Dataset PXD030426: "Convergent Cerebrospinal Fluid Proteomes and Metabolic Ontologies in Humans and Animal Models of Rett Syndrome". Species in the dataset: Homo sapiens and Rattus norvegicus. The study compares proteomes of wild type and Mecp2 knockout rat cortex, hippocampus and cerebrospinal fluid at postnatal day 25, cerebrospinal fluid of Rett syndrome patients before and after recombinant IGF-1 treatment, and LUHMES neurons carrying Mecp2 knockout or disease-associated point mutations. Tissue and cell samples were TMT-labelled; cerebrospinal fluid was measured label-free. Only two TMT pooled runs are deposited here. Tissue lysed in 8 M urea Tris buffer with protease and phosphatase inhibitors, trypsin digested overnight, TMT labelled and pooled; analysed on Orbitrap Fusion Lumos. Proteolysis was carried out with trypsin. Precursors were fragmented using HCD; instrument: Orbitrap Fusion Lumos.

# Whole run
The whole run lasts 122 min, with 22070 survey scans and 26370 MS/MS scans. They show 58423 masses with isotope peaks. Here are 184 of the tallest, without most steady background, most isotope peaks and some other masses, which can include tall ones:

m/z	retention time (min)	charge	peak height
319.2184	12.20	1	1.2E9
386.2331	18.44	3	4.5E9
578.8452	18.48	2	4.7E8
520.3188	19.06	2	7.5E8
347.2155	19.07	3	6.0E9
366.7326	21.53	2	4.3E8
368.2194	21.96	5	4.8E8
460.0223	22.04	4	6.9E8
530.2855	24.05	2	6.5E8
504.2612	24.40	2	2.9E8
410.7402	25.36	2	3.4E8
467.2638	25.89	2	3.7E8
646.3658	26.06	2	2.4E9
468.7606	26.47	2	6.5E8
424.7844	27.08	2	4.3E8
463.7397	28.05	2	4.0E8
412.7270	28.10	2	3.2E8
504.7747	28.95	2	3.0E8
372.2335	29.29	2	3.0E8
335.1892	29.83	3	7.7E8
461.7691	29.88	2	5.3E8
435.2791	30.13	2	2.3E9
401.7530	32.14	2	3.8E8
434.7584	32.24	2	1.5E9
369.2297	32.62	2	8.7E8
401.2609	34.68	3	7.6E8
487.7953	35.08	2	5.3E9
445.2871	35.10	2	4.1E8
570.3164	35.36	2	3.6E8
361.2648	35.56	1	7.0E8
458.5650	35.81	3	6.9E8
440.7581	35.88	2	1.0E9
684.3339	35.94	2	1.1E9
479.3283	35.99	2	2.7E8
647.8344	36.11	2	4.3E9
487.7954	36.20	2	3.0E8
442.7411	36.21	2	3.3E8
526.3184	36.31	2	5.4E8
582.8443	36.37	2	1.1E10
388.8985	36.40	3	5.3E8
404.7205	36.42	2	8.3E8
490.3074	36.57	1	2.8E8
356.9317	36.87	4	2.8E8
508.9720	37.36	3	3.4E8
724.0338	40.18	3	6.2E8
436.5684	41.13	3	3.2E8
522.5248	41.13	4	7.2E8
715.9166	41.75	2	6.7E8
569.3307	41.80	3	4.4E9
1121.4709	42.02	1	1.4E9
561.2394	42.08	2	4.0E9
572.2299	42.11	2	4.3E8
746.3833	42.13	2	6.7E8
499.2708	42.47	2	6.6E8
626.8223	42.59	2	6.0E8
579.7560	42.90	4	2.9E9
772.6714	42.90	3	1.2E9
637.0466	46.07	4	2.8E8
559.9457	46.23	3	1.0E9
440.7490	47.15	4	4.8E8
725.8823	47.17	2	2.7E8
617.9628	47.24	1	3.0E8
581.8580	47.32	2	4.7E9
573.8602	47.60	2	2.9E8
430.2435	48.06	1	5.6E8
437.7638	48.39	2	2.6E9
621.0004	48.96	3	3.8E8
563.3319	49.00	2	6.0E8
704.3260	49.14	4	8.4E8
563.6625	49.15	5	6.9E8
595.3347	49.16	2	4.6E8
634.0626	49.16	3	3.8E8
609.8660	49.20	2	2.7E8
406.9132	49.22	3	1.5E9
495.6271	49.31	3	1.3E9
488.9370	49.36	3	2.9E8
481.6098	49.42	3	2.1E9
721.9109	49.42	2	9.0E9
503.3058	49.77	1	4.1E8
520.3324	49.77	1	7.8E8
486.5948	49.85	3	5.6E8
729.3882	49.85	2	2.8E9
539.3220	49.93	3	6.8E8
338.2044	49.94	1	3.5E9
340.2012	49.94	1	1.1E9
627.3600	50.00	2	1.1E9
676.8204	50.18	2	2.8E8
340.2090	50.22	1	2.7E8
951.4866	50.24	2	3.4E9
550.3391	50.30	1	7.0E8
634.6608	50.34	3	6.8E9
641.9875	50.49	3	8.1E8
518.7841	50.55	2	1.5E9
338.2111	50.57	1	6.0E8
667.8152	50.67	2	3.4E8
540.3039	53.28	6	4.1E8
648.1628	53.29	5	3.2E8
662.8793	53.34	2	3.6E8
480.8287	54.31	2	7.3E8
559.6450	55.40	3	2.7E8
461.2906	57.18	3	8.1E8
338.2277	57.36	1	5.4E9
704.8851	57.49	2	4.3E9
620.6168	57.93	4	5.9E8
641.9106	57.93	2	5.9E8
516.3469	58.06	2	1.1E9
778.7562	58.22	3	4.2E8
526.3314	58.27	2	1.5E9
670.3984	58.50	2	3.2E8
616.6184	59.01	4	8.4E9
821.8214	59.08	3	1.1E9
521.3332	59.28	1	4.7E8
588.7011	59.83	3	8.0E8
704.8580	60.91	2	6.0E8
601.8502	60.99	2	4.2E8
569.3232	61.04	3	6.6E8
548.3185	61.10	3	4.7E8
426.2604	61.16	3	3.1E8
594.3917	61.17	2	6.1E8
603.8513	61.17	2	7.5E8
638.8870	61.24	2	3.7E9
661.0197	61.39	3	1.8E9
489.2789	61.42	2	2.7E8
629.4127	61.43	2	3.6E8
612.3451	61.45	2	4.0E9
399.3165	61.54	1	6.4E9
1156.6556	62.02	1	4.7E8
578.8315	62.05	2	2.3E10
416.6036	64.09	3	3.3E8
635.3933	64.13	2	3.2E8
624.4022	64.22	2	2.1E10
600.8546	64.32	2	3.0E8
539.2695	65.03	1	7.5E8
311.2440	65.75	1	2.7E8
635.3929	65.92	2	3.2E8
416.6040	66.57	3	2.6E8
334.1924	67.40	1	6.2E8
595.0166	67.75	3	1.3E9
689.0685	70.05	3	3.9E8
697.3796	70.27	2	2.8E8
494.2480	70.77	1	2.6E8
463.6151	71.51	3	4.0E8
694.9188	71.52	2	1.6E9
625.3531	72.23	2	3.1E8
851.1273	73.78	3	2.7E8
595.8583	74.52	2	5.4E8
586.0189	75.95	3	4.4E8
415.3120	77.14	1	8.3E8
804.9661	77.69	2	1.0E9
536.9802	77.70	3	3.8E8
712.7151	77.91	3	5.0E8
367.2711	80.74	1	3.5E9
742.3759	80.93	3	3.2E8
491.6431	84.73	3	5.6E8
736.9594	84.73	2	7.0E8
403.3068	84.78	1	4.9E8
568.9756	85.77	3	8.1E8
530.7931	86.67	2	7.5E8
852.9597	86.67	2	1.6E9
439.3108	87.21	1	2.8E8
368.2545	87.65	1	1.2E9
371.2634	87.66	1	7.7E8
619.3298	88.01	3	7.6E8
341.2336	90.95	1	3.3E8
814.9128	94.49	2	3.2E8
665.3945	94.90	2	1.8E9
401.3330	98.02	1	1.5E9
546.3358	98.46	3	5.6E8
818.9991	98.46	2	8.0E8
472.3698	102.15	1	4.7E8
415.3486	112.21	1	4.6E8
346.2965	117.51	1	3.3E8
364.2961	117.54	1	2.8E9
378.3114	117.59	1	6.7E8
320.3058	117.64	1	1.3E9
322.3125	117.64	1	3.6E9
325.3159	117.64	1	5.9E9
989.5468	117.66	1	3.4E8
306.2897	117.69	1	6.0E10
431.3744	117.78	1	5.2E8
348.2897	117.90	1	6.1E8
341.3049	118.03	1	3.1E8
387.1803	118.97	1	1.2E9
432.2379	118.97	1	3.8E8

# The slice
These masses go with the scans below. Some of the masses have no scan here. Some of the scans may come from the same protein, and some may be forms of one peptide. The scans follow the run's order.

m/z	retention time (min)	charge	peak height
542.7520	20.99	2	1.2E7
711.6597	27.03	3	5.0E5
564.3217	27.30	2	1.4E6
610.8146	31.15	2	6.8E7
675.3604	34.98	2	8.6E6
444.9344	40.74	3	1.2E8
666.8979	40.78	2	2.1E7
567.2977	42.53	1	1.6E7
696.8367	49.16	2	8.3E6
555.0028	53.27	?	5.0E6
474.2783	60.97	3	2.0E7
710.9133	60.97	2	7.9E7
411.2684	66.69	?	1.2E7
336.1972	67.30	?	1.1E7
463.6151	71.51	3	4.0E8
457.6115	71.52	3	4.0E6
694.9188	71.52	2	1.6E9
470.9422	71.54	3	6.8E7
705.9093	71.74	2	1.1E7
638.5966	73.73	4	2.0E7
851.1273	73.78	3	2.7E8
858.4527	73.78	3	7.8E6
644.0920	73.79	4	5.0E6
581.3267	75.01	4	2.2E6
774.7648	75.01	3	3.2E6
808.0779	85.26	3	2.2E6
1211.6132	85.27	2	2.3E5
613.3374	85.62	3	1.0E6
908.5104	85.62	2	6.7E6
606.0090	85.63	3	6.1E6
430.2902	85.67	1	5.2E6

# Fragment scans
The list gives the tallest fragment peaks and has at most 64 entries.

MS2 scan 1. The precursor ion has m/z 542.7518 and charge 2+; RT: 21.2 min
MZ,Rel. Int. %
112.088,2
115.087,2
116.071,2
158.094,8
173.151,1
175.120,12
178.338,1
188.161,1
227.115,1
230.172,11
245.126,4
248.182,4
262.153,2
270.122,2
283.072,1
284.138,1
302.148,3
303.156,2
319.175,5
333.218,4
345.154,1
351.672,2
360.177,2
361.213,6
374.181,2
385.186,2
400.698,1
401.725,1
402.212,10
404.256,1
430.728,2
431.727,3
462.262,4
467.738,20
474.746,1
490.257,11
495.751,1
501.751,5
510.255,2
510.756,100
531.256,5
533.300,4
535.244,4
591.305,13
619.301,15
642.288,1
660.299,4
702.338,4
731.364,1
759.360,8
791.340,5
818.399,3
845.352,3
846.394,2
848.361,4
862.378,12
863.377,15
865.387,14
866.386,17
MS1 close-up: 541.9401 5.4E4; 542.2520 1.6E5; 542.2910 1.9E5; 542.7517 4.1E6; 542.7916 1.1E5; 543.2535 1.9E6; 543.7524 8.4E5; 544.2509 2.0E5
Interpreted peaks:
y1 +R: 175.120
y2 +S: 262.153
y3 +G: 319.175
b1 +(tmt)-M: 361.213
b2 +E: 490.257
b3 +E: 619.301
y1-NH3: 158.094
y2-NH3: 245.126
y3-NH3: 302.148
y4-CH4SO: 402.212
y5-CH4SO: 531.256
y6-CH4SO: 660.299
b4-CH4SO: 702.338
b5-CH4SO: 759.360
b6-CH4SO: 846.394
a1: 333.218
a2: 462.262
a3: 591.305
precursor-CH4SO²⁺: 510.756
R-NH3 immonium: 112.088
tag ion: 230.172
Assignment: (tmt)-MEEM(ox)GSR
Confidence: very high
Alternatives: none close

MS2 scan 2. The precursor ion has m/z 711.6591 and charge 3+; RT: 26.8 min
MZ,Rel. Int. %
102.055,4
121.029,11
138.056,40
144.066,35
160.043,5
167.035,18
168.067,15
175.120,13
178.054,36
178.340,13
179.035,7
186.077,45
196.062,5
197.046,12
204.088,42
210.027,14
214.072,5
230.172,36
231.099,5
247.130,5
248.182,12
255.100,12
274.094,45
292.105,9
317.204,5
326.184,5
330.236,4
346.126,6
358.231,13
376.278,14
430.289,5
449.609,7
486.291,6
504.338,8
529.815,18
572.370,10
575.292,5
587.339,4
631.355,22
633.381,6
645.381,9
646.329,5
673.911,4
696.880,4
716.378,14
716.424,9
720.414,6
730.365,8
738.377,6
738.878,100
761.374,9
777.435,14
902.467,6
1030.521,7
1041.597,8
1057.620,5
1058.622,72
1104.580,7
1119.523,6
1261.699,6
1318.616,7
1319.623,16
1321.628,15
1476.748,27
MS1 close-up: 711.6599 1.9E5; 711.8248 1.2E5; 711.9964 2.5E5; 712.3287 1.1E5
Interpreted peaks:
y1 +R: 175.120
y5: 575.292
y6 +W: 761.374
y9 +QTE: 1119.523
b1 +(tmt)-Q: 358.231
b2 +Q: 486.291
b3 +T: 587.339
b4 +E: 716.378
b5 +W: 902.467
b6 +Q: 1030.521
a1: 330.236
HexNAc fragment: 138.056
HexNAc fragment: 144.066
HexNAc-2H2O: 168.067
HexNAc-H2O: 186.077
HexNAc: 204.088
NeuAc-H2O: 274.094
NeuAc: 292.105
Y0²⁺: 738.878
Y0: 1476.748
internal TE: 231.099
E immonium: 102.055
tag ion: 230.172
Assignment: (tmt)-QQTEWQSGQR and O-linked sugar of composition HexNAc1Hex1NeuAc1 (+656.228 Da), position not fixed by the fragments
Confidence: high
Alternatives: none close

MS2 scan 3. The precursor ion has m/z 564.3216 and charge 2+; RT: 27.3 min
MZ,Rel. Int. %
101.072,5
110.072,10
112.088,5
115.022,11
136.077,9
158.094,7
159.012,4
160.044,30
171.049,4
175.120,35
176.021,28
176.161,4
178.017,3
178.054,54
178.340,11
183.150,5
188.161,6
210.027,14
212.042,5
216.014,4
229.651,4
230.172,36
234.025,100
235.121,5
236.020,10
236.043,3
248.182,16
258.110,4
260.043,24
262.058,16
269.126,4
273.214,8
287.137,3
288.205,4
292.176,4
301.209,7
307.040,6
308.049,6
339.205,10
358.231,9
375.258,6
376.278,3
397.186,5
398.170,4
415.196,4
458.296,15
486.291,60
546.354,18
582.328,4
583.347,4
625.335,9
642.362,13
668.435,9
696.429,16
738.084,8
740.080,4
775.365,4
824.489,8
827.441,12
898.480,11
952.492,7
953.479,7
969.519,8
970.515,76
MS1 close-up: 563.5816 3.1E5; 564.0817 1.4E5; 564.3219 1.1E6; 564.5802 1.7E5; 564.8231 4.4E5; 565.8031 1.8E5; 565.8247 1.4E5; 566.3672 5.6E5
Interpreted peaks:
y1 +R: 175.120
y5: 642.362
y7 +GQ: 827.441
b1 +(tmt)-A: 301.209
b2 +G: 358.231
b3 +Q: 486.291
b4 +P: 583.347
b5 +L: 696.429
b6 +Q: 824.489
y1-NH3: 158.094
y2-NH3: 287.137
y3-NH3: 415.196
y5-NH3: 625.335
a1: 273.214
a3: 458.296
a5: 668.435
internal QPL: 339.205
Q immonium: 101.072
R-NH3 immonium: 112.088
tag ion: 230.172
Assignment: (tmt)-AGQPLQER
Confidence: very high
Alternatives: none close

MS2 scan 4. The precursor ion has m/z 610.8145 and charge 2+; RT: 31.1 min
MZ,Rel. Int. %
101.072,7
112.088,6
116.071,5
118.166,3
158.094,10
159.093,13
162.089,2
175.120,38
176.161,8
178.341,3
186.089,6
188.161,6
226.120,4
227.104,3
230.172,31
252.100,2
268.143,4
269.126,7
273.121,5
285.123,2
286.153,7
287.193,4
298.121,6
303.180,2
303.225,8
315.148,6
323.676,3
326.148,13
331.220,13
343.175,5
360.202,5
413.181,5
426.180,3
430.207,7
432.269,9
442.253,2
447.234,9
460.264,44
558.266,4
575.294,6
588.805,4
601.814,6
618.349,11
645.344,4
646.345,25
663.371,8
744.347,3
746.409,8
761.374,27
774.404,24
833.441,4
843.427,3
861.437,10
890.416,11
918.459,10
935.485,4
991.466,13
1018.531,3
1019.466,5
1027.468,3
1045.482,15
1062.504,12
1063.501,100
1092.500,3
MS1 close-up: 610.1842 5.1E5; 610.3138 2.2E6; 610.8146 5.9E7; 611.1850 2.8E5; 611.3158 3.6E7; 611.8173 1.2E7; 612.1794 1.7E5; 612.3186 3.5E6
Interpreted peaks:
y1 +R: 175.120
y2 +Q: 303.180
y3 +G: 360.202
y4 +S: 447.234
y5 +Q: 575.294
y6 +W: 761.374
y7 +E: 890.416
b1 +(tmt)-T: 331.220
b2 +E: 460.264
b3 +W: 646.345
b4 +Q: 774.404
b5 +S: 861.437
b6 +G: 918.459
y1-NH3: 158.094
y2-NH3: 286.153
y3-NH3: 343.175
y4-NH3: 430.207
y5-NH3: 558.266
y6-NH3: 744.347
b2-H2O: 442.253
b5-H2O: 843.427
a1: 303.225
a2: 432.269
a3: 618.349
a4: 746.409
a5: 833.441
precursor-H2O²⁺: 601.814
internal GQ: 186.089
internal QSG: 273.121
internal WQ: 315.148
Q immonium: 101.072
R-NH3 immonium: 112.088
W immonium: 159.093
tag ion: 230.172
Assignment: (tmt)-TEWQSGQR
Confidence: very high
Alternatives: none close

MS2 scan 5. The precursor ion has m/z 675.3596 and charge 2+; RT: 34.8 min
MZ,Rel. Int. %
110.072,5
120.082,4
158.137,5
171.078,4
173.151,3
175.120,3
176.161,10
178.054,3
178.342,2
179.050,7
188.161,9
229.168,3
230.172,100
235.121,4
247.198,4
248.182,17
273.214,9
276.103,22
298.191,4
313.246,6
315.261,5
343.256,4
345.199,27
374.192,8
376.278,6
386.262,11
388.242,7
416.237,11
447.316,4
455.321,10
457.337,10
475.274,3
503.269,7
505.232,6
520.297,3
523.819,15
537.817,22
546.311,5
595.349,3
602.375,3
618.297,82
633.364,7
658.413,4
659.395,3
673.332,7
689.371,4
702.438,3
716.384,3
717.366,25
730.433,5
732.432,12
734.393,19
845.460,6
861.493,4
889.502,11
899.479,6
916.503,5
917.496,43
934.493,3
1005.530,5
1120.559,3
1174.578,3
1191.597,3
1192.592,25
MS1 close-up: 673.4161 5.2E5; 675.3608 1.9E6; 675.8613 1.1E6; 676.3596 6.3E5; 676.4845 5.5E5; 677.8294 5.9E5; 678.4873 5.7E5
Interpreted peaks:
y1 +C(cam): 179.050
y2 +P: 276.103
y3 +K(tmt): 633.364
y4 +V: 732.432
y6 +SD: 934.493
y7 +A: 1005.530
b1 +(tmt)-D: 345.199
b2 +A: 416.237
b3 +S: 503.269
b4 +D: 618.297
b5 +V: 717.366
b6²⁺ +K(tmt): 537.817
a2: 388.242
a3: 475.274
a5: 689.371
internal SDVK(tmt): 659.395
tag ion: 230.172
Assignment: (tmt)-DASDVK(tmt)PC(cam)
Confidence: very high
Alternatives: none close

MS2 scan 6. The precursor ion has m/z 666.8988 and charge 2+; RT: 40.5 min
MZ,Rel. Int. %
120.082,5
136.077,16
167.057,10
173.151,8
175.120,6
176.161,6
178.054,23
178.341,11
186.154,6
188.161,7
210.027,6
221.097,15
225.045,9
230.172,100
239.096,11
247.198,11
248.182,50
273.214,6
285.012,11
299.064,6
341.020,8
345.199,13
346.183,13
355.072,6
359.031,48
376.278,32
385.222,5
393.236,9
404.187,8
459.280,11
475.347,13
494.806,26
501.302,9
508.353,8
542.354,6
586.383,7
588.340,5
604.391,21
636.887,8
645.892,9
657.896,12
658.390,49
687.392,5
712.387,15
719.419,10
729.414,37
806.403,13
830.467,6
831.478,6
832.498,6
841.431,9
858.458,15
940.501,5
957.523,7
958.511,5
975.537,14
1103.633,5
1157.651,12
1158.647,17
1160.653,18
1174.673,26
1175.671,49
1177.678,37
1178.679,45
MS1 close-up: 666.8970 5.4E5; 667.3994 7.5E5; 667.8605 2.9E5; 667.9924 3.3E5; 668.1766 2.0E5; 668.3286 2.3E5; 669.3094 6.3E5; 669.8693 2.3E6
Interpreted peaks:
y1 +K(tmt): 376.278
y2 +V: 475.347
y3 +E: 604.391
y4 +D: 719.419
y5 +L: 832.498
y6²⁺ +R: 494.806
b1 +(tmt)-D: 345.199
b2 +R: 501.302
b4 +LD: 729.414
b5 +E: 858.458
b6 +V: 957.523
y3-H2O: 586.383
b4-NH3: 712.387
b5-NH3: 841.431
b6-NH3: 940.501
a5: 830.467
precursor-H2O²⁺: 657.896
precursor-NH3²⁺: 658.390
internal RLD: 385.222
tag ion: 230.172
Assignment: (tmt)-DRLDEVK(tmt)
Confidence: very high
Alternatives: none close

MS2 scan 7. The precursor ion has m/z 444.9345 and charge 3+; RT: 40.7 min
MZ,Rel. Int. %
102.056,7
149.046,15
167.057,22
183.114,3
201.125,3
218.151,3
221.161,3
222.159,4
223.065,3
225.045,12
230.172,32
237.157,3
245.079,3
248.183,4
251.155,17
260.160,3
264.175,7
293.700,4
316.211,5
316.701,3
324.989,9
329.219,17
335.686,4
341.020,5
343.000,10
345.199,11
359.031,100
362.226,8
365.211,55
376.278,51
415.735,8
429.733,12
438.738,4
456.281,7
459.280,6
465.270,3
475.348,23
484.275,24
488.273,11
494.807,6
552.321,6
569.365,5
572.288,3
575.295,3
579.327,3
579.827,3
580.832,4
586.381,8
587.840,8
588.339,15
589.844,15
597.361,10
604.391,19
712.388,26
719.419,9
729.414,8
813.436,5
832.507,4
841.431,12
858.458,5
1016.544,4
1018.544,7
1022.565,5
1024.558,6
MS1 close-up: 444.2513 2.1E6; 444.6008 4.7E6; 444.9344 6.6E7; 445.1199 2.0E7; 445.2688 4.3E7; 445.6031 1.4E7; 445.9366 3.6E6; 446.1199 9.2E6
The same neutral mass as scan 6, in a different charge state and at about the same time. The peaks in common include that scan's b4, b5, y1, y2, y3, y4, y5 and y6²⁺.
Interpreted peaks:
y1 +K(tmt): 376.278
y2 +V: 475.348
y3 +E: 604.391
y4 +D: 719.419
y5 +L: 832.507
y6²⁺ +R: 494.807
b1 +(tmt)-D: 345.199
b2²⁺ +R: 251.155
b4 +LD: 729.414
b4²⁺: 365.211
b5 +E: 858.458
b5²⁺: 429.733
y3-H2O: 586.381
b2-NH3: 484.275
b3-NH3: 597.361
b4-NH3: 712.388
b5-NH3: 841.431
internal DE: 245.079
E immonium: 102.056
tag ion: 230.172
Assignment: (tmt)-DRLDEVK(tmt)
Confidence: very high
Alternatives: none close

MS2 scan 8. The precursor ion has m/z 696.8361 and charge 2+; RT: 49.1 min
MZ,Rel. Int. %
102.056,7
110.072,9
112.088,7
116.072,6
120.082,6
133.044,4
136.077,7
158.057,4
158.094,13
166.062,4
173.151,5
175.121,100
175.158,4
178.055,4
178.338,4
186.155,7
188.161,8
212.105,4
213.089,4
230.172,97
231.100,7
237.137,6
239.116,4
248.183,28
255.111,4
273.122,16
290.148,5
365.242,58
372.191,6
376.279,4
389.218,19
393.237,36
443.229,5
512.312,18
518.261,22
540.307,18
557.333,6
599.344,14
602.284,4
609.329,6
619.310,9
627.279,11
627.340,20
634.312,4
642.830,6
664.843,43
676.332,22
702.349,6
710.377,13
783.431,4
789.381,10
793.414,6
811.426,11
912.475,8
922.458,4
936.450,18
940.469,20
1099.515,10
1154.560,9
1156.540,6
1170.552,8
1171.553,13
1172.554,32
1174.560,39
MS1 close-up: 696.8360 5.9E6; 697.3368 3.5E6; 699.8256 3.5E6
Interpreted peaks:
y1 +R: 175.121
y2 +D: 290.148
y3 +V: 389.218
y4 +E: 518.261
y5 +T: 619.310
b1 +(tmt)-Y: 393.237
b2 +F: 540.307
b3 +S: 627.340
y1-NH3: 158.094
y2-NH3: 273.122
y3-NH3: 372.191
y5-NH3: 602.284
y6-CH4SO: 702.349
y7-CH4SO: 789.381
y8-CH4SO: 936.450
b3-H2O: 609.329
b4-CH4SO: 710.377
b5-CH4SO: 811.426
b6-CH4SO: 940.469
b8-CH4SO: 1154.560
a1: 365.242
a2: 512.312
a3: 599.344
precursor-CH4SO²⁺: 664.843
internal TE-H2O: 213.089
internal TE: 231.100
E immonium: 102.056
R-NH3 immonium: 112.088
F immonium: 120.082
Y immonium: 136.077
tag ion: 230.172
Assignment: (tmt)-YFSM(ox)TEVDR
Confidence: very high
Alternatives: none close

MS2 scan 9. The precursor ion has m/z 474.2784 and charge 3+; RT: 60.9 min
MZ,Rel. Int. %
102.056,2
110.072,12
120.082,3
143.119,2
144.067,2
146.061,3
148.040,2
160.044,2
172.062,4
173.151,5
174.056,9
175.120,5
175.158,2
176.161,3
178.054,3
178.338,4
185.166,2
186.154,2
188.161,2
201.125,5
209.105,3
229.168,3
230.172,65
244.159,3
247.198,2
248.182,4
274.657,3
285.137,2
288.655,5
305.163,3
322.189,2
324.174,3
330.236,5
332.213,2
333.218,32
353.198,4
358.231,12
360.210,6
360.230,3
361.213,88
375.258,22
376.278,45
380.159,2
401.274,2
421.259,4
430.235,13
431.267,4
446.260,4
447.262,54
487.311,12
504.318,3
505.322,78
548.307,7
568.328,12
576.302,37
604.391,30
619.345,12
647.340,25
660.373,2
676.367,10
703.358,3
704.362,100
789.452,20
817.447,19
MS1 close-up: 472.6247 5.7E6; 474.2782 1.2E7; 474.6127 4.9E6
Interpreted peaks:
y1 +K(tmt): 376.278
y2 +E: 505.322
y3 +V: 604.391
b1 +(tmt)-Q: 358.231
b2 +W(diox): 576.302
b3 +A: 647.340
b4 +G: 704.362
b5 +L: 817.447
y2-H2O: 487.311
y2-H2O²⁺: 244.159
a1: 330.236
a2: 548.307
a3: 619.345
a4: 676.367
a5: 789.452
E immonium: 102.056
tag ion: 230.172
Assignment: (tmt)-QW(diox)AGLVEK(tmt)
Confidence: high
Alternatives: none close

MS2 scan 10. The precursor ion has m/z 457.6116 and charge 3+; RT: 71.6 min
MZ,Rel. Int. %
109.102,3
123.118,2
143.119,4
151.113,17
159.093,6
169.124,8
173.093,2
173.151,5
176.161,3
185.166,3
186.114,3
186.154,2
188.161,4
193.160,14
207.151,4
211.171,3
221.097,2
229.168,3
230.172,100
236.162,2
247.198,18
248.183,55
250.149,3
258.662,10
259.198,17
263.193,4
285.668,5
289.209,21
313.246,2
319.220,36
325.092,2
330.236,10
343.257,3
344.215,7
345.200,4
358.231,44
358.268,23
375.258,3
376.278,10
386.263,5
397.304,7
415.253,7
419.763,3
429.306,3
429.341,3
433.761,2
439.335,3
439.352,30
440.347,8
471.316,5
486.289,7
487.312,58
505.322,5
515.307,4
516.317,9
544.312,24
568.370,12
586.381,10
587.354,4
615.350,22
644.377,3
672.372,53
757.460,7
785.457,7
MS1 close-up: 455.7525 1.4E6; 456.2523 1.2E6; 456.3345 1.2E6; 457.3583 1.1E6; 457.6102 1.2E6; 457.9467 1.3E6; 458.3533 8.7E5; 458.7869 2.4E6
Interpreted peaks:
y1 +K(tmt): 376.278
y2 +E(-h2o): 487.312
y3 +V: 586.381
b1 +(tmt)-Q: 358.231
b2 +W: 544.312
b3 +A: 615.350
b4 +G: 672.372
b5 +L: 785.457
y1-H2O: 358.268
y3-H2O: 568.370
a1: 330.236
a2: 516.317
a3: 587.354
a4: 644.377
a5: 757.460
W immonium: 159.093
tag ion: 230.172
Assignment: (tmt)-QWAGLVE(-h2o)K(tmt)
Confidence: high
Alternatives: none close

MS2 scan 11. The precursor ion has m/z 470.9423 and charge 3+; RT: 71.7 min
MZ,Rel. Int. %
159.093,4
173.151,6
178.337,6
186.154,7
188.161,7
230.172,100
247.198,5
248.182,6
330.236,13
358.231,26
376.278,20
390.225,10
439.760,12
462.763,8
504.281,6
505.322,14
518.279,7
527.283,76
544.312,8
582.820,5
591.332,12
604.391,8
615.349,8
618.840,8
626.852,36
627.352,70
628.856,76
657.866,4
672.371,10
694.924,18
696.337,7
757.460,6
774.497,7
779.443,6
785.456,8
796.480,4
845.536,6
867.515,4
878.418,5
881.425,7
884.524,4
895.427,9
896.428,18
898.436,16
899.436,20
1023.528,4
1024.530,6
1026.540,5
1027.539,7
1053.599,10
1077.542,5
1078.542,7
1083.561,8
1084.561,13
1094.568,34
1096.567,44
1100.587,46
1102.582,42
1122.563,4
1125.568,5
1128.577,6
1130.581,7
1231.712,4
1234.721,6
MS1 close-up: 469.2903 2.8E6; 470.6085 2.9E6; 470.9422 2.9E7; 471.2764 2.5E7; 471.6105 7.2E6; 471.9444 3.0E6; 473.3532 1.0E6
Against scan 10, the neutral mass is about 39.99 Da heavier. The peaks in common include scan 10's b1, b2, b3, b4, b5 and y1.
Interpreted peaks:
y1 +K(tmt): 376.278
y5: 796.480
y6 +A: 867.515
y7 +W: 1053.599
b1 +(tmt)-Q: 358.231
b2 +W: 544.312
b3 +A: 615.349
b4 +G: 672.371
b5 +L: 785.456
b6 +V: 884.524
b2-NH3: 527.283
a1: 330.236
a5: 757.460
W immonium: 159.093
tag ion: 230.172
Assignment: (tmt)-QWAGLVEK(tmt) plus a sodium ion in place of a proton (+21.982 Da), site not determined
Confidence: high
Alternatives: none close

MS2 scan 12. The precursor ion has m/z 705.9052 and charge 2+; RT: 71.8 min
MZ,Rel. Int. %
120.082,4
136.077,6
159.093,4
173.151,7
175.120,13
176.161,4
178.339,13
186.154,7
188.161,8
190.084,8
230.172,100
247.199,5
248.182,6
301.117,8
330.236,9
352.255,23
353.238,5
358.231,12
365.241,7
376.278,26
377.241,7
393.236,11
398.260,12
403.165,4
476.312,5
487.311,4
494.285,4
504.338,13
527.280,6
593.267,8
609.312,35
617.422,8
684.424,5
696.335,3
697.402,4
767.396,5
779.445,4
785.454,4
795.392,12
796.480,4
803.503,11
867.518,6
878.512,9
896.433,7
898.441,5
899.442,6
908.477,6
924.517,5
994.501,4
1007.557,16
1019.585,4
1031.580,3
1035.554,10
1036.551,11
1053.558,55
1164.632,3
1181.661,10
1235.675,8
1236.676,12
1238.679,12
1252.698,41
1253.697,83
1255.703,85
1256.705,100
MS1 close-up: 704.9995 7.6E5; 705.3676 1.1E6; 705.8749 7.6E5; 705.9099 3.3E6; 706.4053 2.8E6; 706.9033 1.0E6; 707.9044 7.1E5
Interpreted peaks:
y1 +K(tmt): 376.278
y2 +Q: 504.338
y3 +I: 617.422
y4 +W: 803.503
b1 +(tmt)-Y: 393.236
b2 +T: 494.285
b6: 1035.554
y2-NH3: 487.311
a1: 365.241
a6: 1007.557
precursor-NH3²⁺: 697.402
Y immonium: 136.077
W immonium: 159.093
tag ion: 230.172
b6 isotope: 1036.551
Assignment: (tmt)-YTNWIQK(tmt)
Confidence: high
Alternatives: none close

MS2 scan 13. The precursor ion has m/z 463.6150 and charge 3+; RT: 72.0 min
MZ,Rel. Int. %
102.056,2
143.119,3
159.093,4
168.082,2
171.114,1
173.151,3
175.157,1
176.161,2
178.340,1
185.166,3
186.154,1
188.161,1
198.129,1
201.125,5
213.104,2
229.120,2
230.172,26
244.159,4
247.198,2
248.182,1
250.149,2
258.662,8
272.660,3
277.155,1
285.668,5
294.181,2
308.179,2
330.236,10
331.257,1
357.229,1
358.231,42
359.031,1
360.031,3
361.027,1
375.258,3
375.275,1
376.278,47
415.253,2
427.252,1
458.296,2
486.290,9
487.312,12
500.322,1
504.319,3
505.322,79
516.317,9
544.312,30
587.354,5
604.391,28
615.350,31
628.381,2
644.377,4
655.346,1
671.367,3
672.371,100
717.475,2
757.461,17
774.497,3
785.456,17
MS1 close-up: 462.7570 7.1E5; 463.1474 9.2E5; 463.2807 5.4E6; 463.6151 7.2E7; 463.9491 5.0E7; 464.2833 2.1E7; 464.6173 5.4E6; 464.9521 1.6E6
Relative to scan 10, the neutral mass is about 18.01 Da heavier. Recurring here: scan 10's b1, b2, b3, b4, b5 and y1. Shifted by that mass: scan 10's y2 to 505.322, y3 to 604.391.
Interpreted peaks:
y1 +K(tmt): 376.278
y2 +E: 505.322
y3 +V: 604.391
y4 +L: 717.475
y5 +G: 774.497
y7²⁺ +WA: 516.317
b1 +(tmt)-Q: 358.231
b2 +W: 544.312
b3 +A: 615.350
b4 +G: 672.371
b5 +L: 785.456
y2-H2O: 487.312
y2-H2O²⁺: 244.159
b4-NH3: 655.346
a1: 330.236
a3: 587.354
a4: 644.377
a5: 757.461
internal GL-CO: 143.119
internal GL: 171.114
internal VE-CO: 201.125
internal VE: 229.120
E immonium: 102.056
W immonium: 159.093
tag ion: 230.172
Assignment: (tmt)-QWAGLVEK(tmt)
Confidence: very high
Alternatives: none close

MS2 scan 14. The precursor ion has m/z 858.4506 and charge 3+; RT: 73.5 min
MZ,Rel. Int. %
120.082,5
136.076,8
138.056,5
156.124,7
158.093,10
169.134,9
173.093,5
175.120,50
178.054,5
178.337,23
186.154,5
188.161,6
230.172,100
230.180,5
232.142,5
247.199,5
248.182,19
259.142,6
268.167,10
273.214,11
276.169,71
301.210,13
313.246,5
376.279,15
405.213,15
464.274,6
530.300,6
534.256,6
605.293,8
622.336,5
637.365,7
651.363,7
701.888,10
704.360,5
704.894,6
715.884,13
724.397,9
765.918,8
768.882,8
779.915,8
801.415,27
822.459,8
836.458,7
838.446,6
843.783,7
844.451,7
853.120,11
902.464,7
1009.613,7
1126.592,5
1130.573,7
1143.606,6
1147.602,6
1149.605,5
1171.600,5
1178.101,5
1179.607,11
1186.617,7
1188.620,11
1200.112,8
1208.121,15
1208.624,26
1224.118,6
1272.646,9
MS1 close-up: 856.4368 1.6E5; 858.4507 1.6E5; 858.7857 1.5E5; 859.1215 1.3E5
Interpreted peaks:
y1 +R: 175.120
y2 +T: 276.169
y3 +E: 405.213
y4 +E: 534.256
y5 +A: 605.293
y6 +V: 704.360
y7 +P: 801.415
y8 +T: 902.464
y10 +QL: 1143.606
y11 +E: 1272.646
y13²⁺ +LE(na): 768.882
b1 +(tmt)-A: 301.210
b2 +Y: 464.274
b7²⁺: 651.363
b8²⁺ +E: 715.884
b9²⁺ +Q: 779.915
b10²⁺ +L: 836.458
b16²⁺: 1149.605
y1-NH3: 158.093
y2-NH3: 259.142
a1: 273.214
internal PVA: 268.167
Y immonium: 136.076
tag ion: 230.172
Assignment: (tmt)-AYK(tmt)SELEEQLTPVAEETR + a sodium ion in place of a proton (+21.982 Da) (site open)
Confidence: high
Alternatives: none close

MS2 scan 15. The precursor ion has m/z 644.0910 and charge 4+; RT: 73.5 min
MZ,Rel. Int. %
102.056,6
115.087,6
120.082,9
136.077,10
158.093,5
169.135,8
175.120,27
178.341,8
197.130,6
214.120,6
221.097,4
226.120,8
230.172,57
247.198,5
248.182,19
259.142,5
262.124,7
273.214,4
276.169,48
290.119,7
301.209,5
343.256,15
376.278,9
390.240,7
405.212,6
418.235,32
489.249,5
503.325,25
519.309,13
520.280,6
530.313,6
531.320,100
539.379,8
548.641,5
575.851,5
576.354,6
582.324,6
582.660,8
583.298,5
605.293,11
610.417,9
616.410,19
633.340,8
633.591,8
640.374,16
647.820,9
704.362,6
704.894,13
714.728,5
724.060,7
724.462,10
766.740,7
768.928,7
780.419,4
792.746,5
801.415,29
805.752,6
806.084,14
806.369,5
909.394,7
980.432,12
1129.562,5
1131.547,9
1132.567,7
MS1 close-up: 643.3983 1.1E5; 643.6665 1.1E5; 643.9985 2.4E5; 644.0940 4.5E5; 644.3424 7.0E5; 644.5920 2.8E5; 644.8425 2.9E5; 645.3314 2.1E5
Interpreted peaks: no ion series assigned
Assignment: not identified

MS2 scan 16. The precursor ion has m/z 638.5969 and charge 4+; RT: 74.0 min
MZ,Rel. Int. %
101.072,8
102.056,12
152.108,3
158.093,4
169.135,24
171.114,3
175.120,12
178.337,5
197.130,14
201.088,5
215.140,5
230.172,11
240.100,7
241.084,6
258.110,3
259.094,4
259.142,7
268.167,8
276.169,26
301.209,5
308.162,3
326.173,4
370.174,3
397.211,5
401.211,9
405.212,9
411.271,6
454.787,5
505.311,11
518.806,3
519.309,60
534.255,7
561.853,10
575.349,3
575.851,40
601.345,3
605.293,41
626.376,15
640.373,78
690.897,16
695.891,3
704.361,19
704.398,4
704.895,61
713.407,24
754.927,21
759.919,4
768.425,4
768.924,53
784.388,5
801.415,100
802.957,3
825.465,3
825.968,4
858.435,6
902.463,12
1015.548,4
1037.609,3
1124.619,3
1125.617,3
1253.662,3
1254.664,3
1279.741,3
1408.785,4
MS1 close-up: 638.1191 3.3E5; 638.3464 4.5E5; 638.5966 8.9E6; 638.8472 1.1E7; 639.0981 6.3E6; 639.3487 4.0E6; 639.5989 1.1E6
Relative to scan 14, this peptide measures about 21.97 Da lighter. The peaks in common include scan 14's y1, y2, y3, y4, y5, y6, y7 and y8. Shifted by that mass, divided by the ion's charge: that scan's b7²⁺ to 640.373, b8²⁺ to 704.895, b9²⁺ to 768.924, b10²⁺ to 825.465.
Interpreted peaks:
y1 +R: 175.120
y2 +T: 276.169
y3 +E: 405.212
y4 +E: 534.255
y5 +A: 605.293
y6 +V: 704.361
y7 +P: 801.415
y7²⁺: 401.211
y8 +T: 902.463
y9 +L: 1015.548
b1 +(tmt)-A: 301.209
b3²⁺ +YK(tmt): 411.271
b4²⁺ +S: 454.787
b5 +E: 1037.609
b5²⁺: 519.309
b6²⁺ +L: 575.851
b7 +E: 1279.741
b7²⁺: 640.373
b8 +E: 1408.785
b8²⁺: 704.895
b9²⁺ +Q: 768.924
b10²⁺ +L: 825.465
y1-NH3: 158.093
y2-NH3: 259.142
y7-NH3: 784.388
b8-H2O²⁺: 695.891
b9-H2O²⁺: 759.919
internal PV-CO: 169.135
internal VA: 171.114
internal PV: 197.130
internal AE: 201.088
internal LT: 215.140
internal EQ-H2O: 240.100
internal EE-H2O: 241.084
internal EQ: 258.110
internal EE: 259.094
internal PVA: 268.167
internal PVAE: 397.211
Q immonium: 101.072
E immonium: 102.056
tag ion: 230.172
b10²⁺ isotope: 825.968
Assignment: (tmt)-AYK(tmt)SELEEQLTPVAEETR
Confidence: very high
Alternatives: none close

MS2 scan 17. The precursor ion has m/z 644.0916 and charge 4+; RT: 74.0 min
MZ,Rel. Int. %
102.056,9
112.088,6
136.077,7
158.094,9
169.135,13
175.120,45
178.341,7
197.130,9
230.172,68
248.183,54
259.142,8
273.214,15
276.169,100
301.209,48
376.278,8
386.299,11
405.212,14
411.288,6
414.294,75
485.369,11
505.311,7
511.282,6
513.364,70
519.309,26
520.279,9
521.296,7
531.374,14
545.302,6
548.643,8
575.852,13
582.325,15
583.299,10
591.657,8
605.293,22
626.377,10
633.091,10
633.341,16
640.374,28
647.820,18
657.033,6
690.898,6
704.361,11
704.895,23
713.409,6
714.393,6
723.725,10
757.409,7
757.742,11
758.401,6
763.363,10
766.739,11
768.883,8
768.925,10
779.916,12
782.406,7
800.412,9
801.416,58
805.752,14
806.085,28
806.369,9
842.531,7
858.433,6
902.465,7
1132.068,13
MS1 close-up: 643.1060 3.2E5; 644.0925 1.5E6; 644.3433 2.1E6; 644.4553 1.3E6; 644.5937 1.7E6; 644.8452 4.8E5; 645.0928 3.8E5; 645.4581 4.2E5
Interpreted peaks: no ion series assigned
Assignment: unidentified

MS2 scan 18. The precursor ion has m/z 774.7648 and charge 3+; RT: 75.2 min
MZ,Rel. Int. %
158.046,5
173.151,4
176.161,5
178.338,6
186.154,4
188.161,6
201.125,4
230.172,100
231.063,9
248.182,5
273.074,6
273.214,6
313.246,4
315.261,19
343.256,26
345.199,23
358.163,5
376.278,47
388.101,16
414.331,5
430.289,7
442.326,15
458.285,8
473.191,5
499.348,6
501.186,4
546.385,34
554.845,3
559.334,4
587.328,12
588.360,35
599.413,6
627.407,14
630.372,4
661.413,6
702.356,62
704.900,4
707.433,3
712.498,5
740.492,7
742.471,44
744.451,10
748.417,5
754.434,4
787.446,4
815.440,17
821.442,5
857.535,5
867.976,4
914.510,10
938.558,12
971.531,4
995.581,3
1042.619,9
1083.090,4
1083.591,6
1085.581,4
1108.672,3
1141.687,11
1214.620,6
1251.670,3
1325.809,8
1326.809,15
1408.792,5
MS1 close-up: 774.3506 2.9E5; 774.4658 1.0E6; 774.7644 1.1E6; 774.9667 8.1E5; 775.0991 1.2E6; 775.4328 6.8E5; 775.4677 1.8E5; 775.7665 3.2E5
Interpreted peaks:
y1 +K(tmt): 376.278
y3 +PD: 588.360
y5²⁺ +YK(tmt): 554.845
y9: 1408.792
y9²⁺: 704.900
y10²⁺ +V: 754.434
b1 +(tmt)-D: 345.199
b2 +L: 458.285
b3 +E: 587.328
b4 +D: 702.356
b5 +I: 815.440
b6 +V: 914.510
b7 +G: 971.531
b9 +GG: 1085.581
b10 +E: 1214.620
b12²⁺ +YK(tmt): 867.976
a2: 430.289
a3: 559.334
a5: 787.446
internal LED: 358.163
tag ion: 230.172
Assignment: (tmt)-DLEDIVGGGEYK(tmt)PDK(tmt)
Confidence: very high
Alternatives: none close

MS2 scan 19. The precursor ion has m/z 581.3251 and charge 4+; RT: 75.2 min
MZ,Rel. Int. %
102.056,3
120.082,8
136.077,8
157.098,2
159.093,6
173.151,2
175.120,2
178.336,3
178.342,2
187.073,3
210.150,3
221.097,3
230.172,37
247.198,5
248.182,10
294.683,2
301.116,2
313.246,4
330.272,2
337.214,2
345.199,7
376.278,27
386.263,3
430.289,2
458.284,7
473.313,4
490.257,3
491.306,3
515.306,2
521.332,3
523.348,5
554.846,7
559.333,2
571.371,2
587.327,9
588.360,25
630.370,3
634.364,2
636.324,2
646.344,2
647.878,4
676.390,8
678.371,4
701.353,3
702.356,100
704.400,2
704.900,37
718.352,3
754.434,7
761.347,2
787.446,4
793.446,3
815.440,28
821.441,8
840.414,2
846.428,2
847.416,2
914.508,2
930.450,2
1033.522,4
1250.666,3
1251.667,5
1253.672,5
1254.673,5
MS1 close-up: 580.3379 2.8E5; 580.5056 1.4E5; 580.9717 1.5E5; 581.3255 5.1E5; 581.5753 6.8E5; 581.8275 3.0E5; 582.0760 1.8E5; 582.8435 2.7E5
Same neutral mass as scan 18, at another charge and at about the same time. The peaks in common include that scan's b4, b5, b6, y1, y3, y5²⁺, y9²⁺ and y10²⁺.
Interpreted peaks:
y1 +K(tmt): 376.278
y2 +D: 491.306
y3 +P: 588.360
y3²⁺: 294.683
y4²⁺ +K(tmt): 473.313
y5²⁺ +Y: 554.846
y7²⁺ +GE: 647.878
y8²⁺ +G: 676.390
y9²⁺ +G: 704.900
y10²⁺ +V: 754.434
b1 +(tmt)-D: 345.199
b2 +L: 458.284
b3 +E: 587.327
b4 +D: 702.356
b5 +I: 815.440
b6 +V: 914.508
a2: 430.289
a3: 559.333
a5: 787.446
internal VG: 157.098
internal GE: 187.073
internal GGGE: 301.116
internal YK(tmt): 521.332
E immonium: 102.056
Y immonium: 136.077
tag ion: 230.172
Assignment: (tmt)-DLEDIVGGGEYK(tmt)PDK(tmt)
Confidence: very high
Alternatives: none close

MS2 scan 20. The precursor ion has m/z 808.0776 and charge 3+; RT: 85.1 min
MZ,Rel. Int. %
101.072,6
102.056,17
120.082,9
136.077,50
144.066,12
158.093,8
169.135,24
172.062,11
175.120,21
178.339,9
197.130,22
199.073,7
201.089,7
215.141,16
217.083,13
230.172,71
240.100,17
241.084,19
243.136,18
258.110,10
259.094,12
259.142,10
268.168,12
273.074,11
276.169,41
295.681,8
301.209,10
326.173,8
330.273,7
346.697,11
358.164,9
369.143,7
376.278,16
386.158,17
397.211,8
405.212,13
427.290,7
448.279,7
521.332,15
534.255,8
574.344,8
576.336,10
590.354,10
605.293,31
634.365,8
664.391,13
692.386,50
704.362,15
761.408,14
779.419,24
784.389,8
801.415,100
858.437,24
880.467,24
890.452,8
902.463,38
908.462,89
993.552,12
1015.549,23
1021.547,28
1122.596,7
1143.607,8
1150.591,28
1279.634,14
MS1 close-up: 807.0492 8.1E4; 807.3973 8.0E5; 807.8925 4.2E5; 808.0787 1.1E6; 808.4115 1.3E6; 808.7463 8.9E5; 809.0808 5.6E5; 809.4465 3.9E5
Compared with scan 16, the neutral mass is about 129.15 Da lighter. Shared peaks include scan 16's y2, y3, y4, y5, y6, y7, y8 and y9. Moved by the same mass, divided by the ion's charge: that scan's b3²⁺ to 346.697, b5 to 908.462, b7 to 1150.591, b8 to 1279.634.
Interpreted peaks:
y1 +R: 175.120
y2 +T: 276.169
y3 +E: 405.212
y4 +E: 534.255
y5 +A: 605.293
y6 +V: 704.362
y7 +P: 801.415
y8 +T: 902.463
y9 +L: 1015.549
y10 +Q: 1143.607
b1 +(tmt)-A: 301.209
b3 +YK(succ): 692.386
b3²⁺: 346.697
b4 +S: 779.419
b5 +E: 908.462
b6 +L: 1021.547
b7 +E: 1150.591
b8 +E: 1279.634
y1-NH3: 158.093
y2-NH3: 259.142
y7-NH3: 784.389
b4-H2O: 761.408
b5-H2O: 890.452
a3: 664.391
a5: 880.467
a6: 993.552
a7: 1122.596
internal PV-CO: 169.135
internal PV: 197.130
internal SE-H2O: 199.073
internal AE: 201.089
internal LT: 215.141
internal SE: 217.083
internal EQ-H2O: 240.100
internal EE-H2O: 241.084
internal EL: 243.136
internal EQ: 258.110
internal EE: 259.094
internal PVA: 268.168
internal PVAE: 397.211
Q immonium: 101.072
E immonium: 102.056
Y immonium: 136.077
tag ion: 230.172
Assignment: (tmt)-AYK(succ)SELEEQLTPVAEETR
Confidence: high
Alternatives: none close

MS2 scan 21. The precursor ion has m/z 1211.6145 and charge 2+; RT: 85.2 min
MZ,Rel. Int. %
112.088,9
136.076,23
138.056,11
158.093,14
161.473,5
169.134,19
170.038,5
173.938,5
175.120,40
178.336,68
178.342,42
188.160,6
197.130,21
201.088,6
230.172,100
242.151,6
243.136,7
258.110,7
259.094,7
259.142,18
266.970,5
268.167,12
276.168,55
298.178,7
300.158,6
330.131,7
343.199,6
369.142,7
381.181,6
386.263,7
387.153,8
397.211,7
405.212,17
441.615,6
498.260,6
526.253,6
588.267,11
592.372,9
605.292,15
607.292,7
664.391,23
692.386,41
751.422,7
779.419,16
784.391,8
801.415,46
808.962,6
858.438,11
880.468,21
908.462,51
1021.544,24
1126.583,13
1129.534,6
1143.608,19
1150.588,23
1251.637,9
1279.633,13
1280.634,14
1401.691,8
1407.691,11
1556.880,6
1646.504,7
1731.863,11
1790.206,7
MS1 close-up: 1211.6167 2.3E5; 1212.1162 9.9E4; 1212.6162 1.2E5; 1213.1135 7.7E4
The same neutral mass as scan 20, at another charge and at about the same time. Recurring here: that scan's b7, b8, y1, y2, y3, y5, y7 and y10.
Interpreted peaks:
y1 +R: 175.120
y2 +T: 276.168
y3 +E: 405.212
y5 +AE: 605.292
y7 +PV: 801.415
y10 +QLT: 1143.608
y12 +EE: 1401.691
b3 +(tmt)-AYK(succ): 692.386
b4 +S: 779.419
b5 +E: 908.462
b6 +L: 1021.544
b7 +E: 1150.588
b8 +E: 1279.633
b9 +Q: 1407.691
y1-NH3: 158.093
y2-NH3: 259.142
y5-NH3: 588.267
y7-NH3: 784.391
y10-NH3: 1126.583
a3: 664.391
a4: 751.422
a5: 880.468
a8: 1251.637
internal PV-CO: 169.134
internal PV: 197.130
internal AE: 201.088
internal QL: 242.151
internal EL: 243.136
internal EQ: 258.110
internal EE: 259.094
internal PVA: 268.167
internal TPV: 298.178
internal VAE: 300.158
internal AEE: 330.131
internal QLT: 343.199
internal EEQ-H2O: 369.142
internal EEQ: 387.153
internal PVAE: 397.211
internal PVAEE: 526.253
R-NH3 immonium: 112.088
Y immonium: 136.076
tag ion: 230.172
b8 isotope: 1280.634
Assignment: (tmt)-AYK(succ)SELEEQLTPVAEETR
Confidence: high
Alternatives: none close

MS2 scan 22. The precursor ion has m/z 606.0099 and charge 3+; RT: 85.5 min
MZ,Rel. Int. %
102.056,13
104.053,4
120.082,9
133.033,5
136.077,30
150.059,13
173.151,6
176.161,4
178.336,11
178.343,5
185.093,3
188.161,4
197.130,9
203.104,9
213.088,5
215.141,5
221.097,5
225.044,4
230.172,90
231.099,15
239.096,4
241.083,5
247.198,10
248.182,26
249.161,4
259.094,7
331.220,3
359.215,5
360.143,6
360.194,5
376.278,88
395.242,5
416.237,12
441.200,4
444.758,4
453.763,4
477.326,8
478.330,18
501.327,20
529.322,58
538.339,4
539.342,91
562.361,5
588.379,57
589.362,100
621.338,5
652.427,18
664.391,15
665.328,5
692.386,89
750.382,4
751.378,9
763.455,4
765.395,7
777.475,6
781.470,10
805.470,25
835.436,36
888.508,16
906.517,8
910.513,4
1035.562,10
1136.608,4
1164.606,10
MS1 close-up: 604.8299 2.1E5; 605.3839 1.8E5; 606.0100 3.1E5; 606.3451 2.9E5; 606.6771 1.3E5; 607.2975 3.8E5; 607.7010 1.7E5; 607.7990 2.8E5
Interpreted peaks:
y1 +K(tmt): 376.278
y2 +Y: 539.342
y3 +I: 652.427
y4 +E: 781.470
y5 +E: 910.513
b1 +(tmt)-E: 359.215
b2 +G: 416.237
b3 +L: 529.322
b4 +Y: 692.386
b5 +I: 805.470
b6 +T: 906.517
b7 +E: 1035.562
b8 +E: 1164.606
y4-H2O: 763.455
b6-H2O: 888.508
a1: 331.220
a3: 501.327
a4: 664.391
a5: 777.475
a8: 1136.608
internal IT-H2O: 197.130
internal TE-CO: 203.104
internal TE-H2O: 213.088
internal IT: 215.141
internal TE: 231.099
internal EE-H2O: 241.083
internal EE: 259.094
internal TEE: 360.143
E immonium: 102.056
Y immonium: 136.077
tag ion: 230.172
Assignment: (tmt)-EGLYITEEIYK(tmt)
Confidence: very high
Alternatives: none close

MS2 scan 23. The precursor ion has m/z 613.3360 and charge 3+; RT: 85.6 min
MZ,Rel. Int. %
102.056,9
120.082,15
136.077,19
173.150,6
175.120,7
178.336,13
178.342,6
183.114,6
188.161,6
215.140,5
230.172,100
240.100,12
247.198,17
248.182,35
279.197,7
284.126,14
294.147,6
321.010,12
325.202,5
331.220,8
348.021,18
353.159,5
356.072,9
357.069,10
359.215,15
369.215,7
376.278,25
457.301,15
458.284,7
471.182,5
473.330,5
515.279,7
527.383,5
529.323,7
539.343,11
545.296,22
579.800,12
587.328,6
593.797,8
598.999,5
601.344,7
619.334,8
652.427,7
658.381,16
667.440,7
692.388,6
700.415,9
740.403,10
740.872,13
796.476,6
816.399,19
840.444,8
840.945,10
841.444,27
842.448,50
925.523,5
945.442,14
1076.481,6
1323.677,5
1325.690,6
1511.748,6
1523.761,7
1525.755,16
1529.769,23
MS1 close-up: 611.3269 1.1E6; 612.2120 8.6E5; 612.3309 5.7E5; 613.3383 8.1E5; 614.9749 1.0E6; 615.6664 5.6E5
Interpreted peaks:
y1 +K(tmt): 376.278
y2 +Y: 539.343
y3 +I: 652.427
y10²⁺: 740.403
b1 +(tmt)-E: 359.215
b3 +GL: 529.323
b4 +Y: 692.388
a1: 331.220
E immonium: 102.056
Y immonium: 136.077
tag ion: 230.172
Assignment: (tmt)-EGLYITEEIYK(tmt) plus a sodium ion in place of a proton (+21.982 Da), site not determined
Confidence: low
Alternatives: none close

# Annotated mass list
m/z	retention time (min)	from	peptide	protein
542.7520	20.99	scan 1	(tmt)-MEEM(ox)GSR	APOE
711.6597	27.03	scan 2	(tmt)-QQTEWQSGQR, carrying O-linked sugar of composition HexNAc1Hex1NeuAc1 (+656.228 Da) at an undetermined site	APOE
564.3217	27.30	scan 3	(tmt)-AGQPLQER	APOE
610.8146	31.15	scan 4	(tmt)-TEWQSGQR	APOE
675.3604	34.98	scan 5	(tmt)-DASDVK(tmt)PC(cam)	APOH
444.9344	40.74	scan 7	(tmt)-DRLDEVK(tmt)	APOE
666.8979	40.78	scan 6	(tmt)-DRLDEVK(tmt)	APOE
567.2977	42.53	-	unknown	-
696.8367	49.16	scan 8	(tmt)-YFSM(ox)TEVDR	ARG1
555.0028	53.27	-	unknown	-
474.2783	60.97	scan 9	(tmt)-QW(diox)AGLVEK(tmt)	APOE
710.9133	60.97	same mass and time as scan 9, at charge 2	(tmt)-QW(diox)AGLVEK(tmt)	APOE
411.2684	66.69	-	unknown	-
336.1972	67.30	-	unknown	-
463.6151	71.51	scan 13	(tmt)-QWAGLVEK(tmt)	APOE
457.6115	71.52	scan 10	(tmt)-QWAGLVE(-h2o)K(tmt)	APOE
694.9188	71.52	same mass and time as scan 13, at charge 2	(tmt)-QWAGLVEK(tmt)	APOE
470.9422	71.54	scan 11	(tmt)-QWAGLVEK(tmt) with a sodium ion in place of a proton (+21.982 Da) (unlocalised)	APOE
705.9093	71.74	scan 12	(tmt)-YTNWIQK(tmt)	KLK6
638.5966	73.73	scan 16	(tmt)-AYK(tmt)SELEEQLTPVAEETR	APOE
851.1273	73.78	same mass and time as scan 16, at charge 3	(tmt)-AYK(tmt)SELEEQLTPVAEETR	APOE
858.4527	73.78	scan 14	(tmt)-AYK(tmt)SELEEQLTPVAEETR with a sodium ion in place of a proton (+21.982 Da) (unlocalised)	APOE
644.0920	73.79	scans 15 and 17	unknown	-
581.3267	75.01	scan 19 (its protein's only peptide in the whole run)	(tmt)-DLEDIVGGGEYK(tmt)PDK(tmt)	CD99L2 (rests on one peptide)
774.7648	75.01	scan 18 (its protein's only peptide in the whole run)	(tmt)-DLEDIVGGGEYK(tmt)PDK(tmt)	CD99L2 (rests on one peptide)
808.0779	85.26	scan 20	(tmt)-AYK(succ)SELEEQLTPVAEETR	APOE
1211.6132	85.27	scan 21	(tmt)-AYK(succ)SELEEQLTPVAEETR	APOE
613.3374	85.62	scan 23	(tmt)-EGLYITEEIYK(tmt) with a sodium ion in place of a proton (+21.982 Da) (unlocalised) (only a guess)	ARG1, if the peptide is right
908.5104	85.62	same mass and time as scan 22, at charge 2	(tmt)-EGLYITEEIYK(tmt)	ARG1
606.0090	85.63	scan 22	(tmt)-EGLYITEEIYK(tmt)	ARG1
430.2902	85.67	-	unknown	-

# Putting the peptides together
- Scans 1, 2, 3, 4, 6, 7, 9, 10, 11, 13, 14, 16, 20 and 21: 7 peptides of Apolipoprotein E (APOE, P02649, Homo sapiens). These scans cover residues 34-43, 91-108, 217-224, 236-242, 245-251 and 293-300 of its 317 residues.
- Scans 8 and 22: 2 peptides of Arginase-1 (ARG1, P05089, Homo sapiens). These scans cover residues 197-205 and 256-266 of its 322 residues. Scan 23 may belong here too.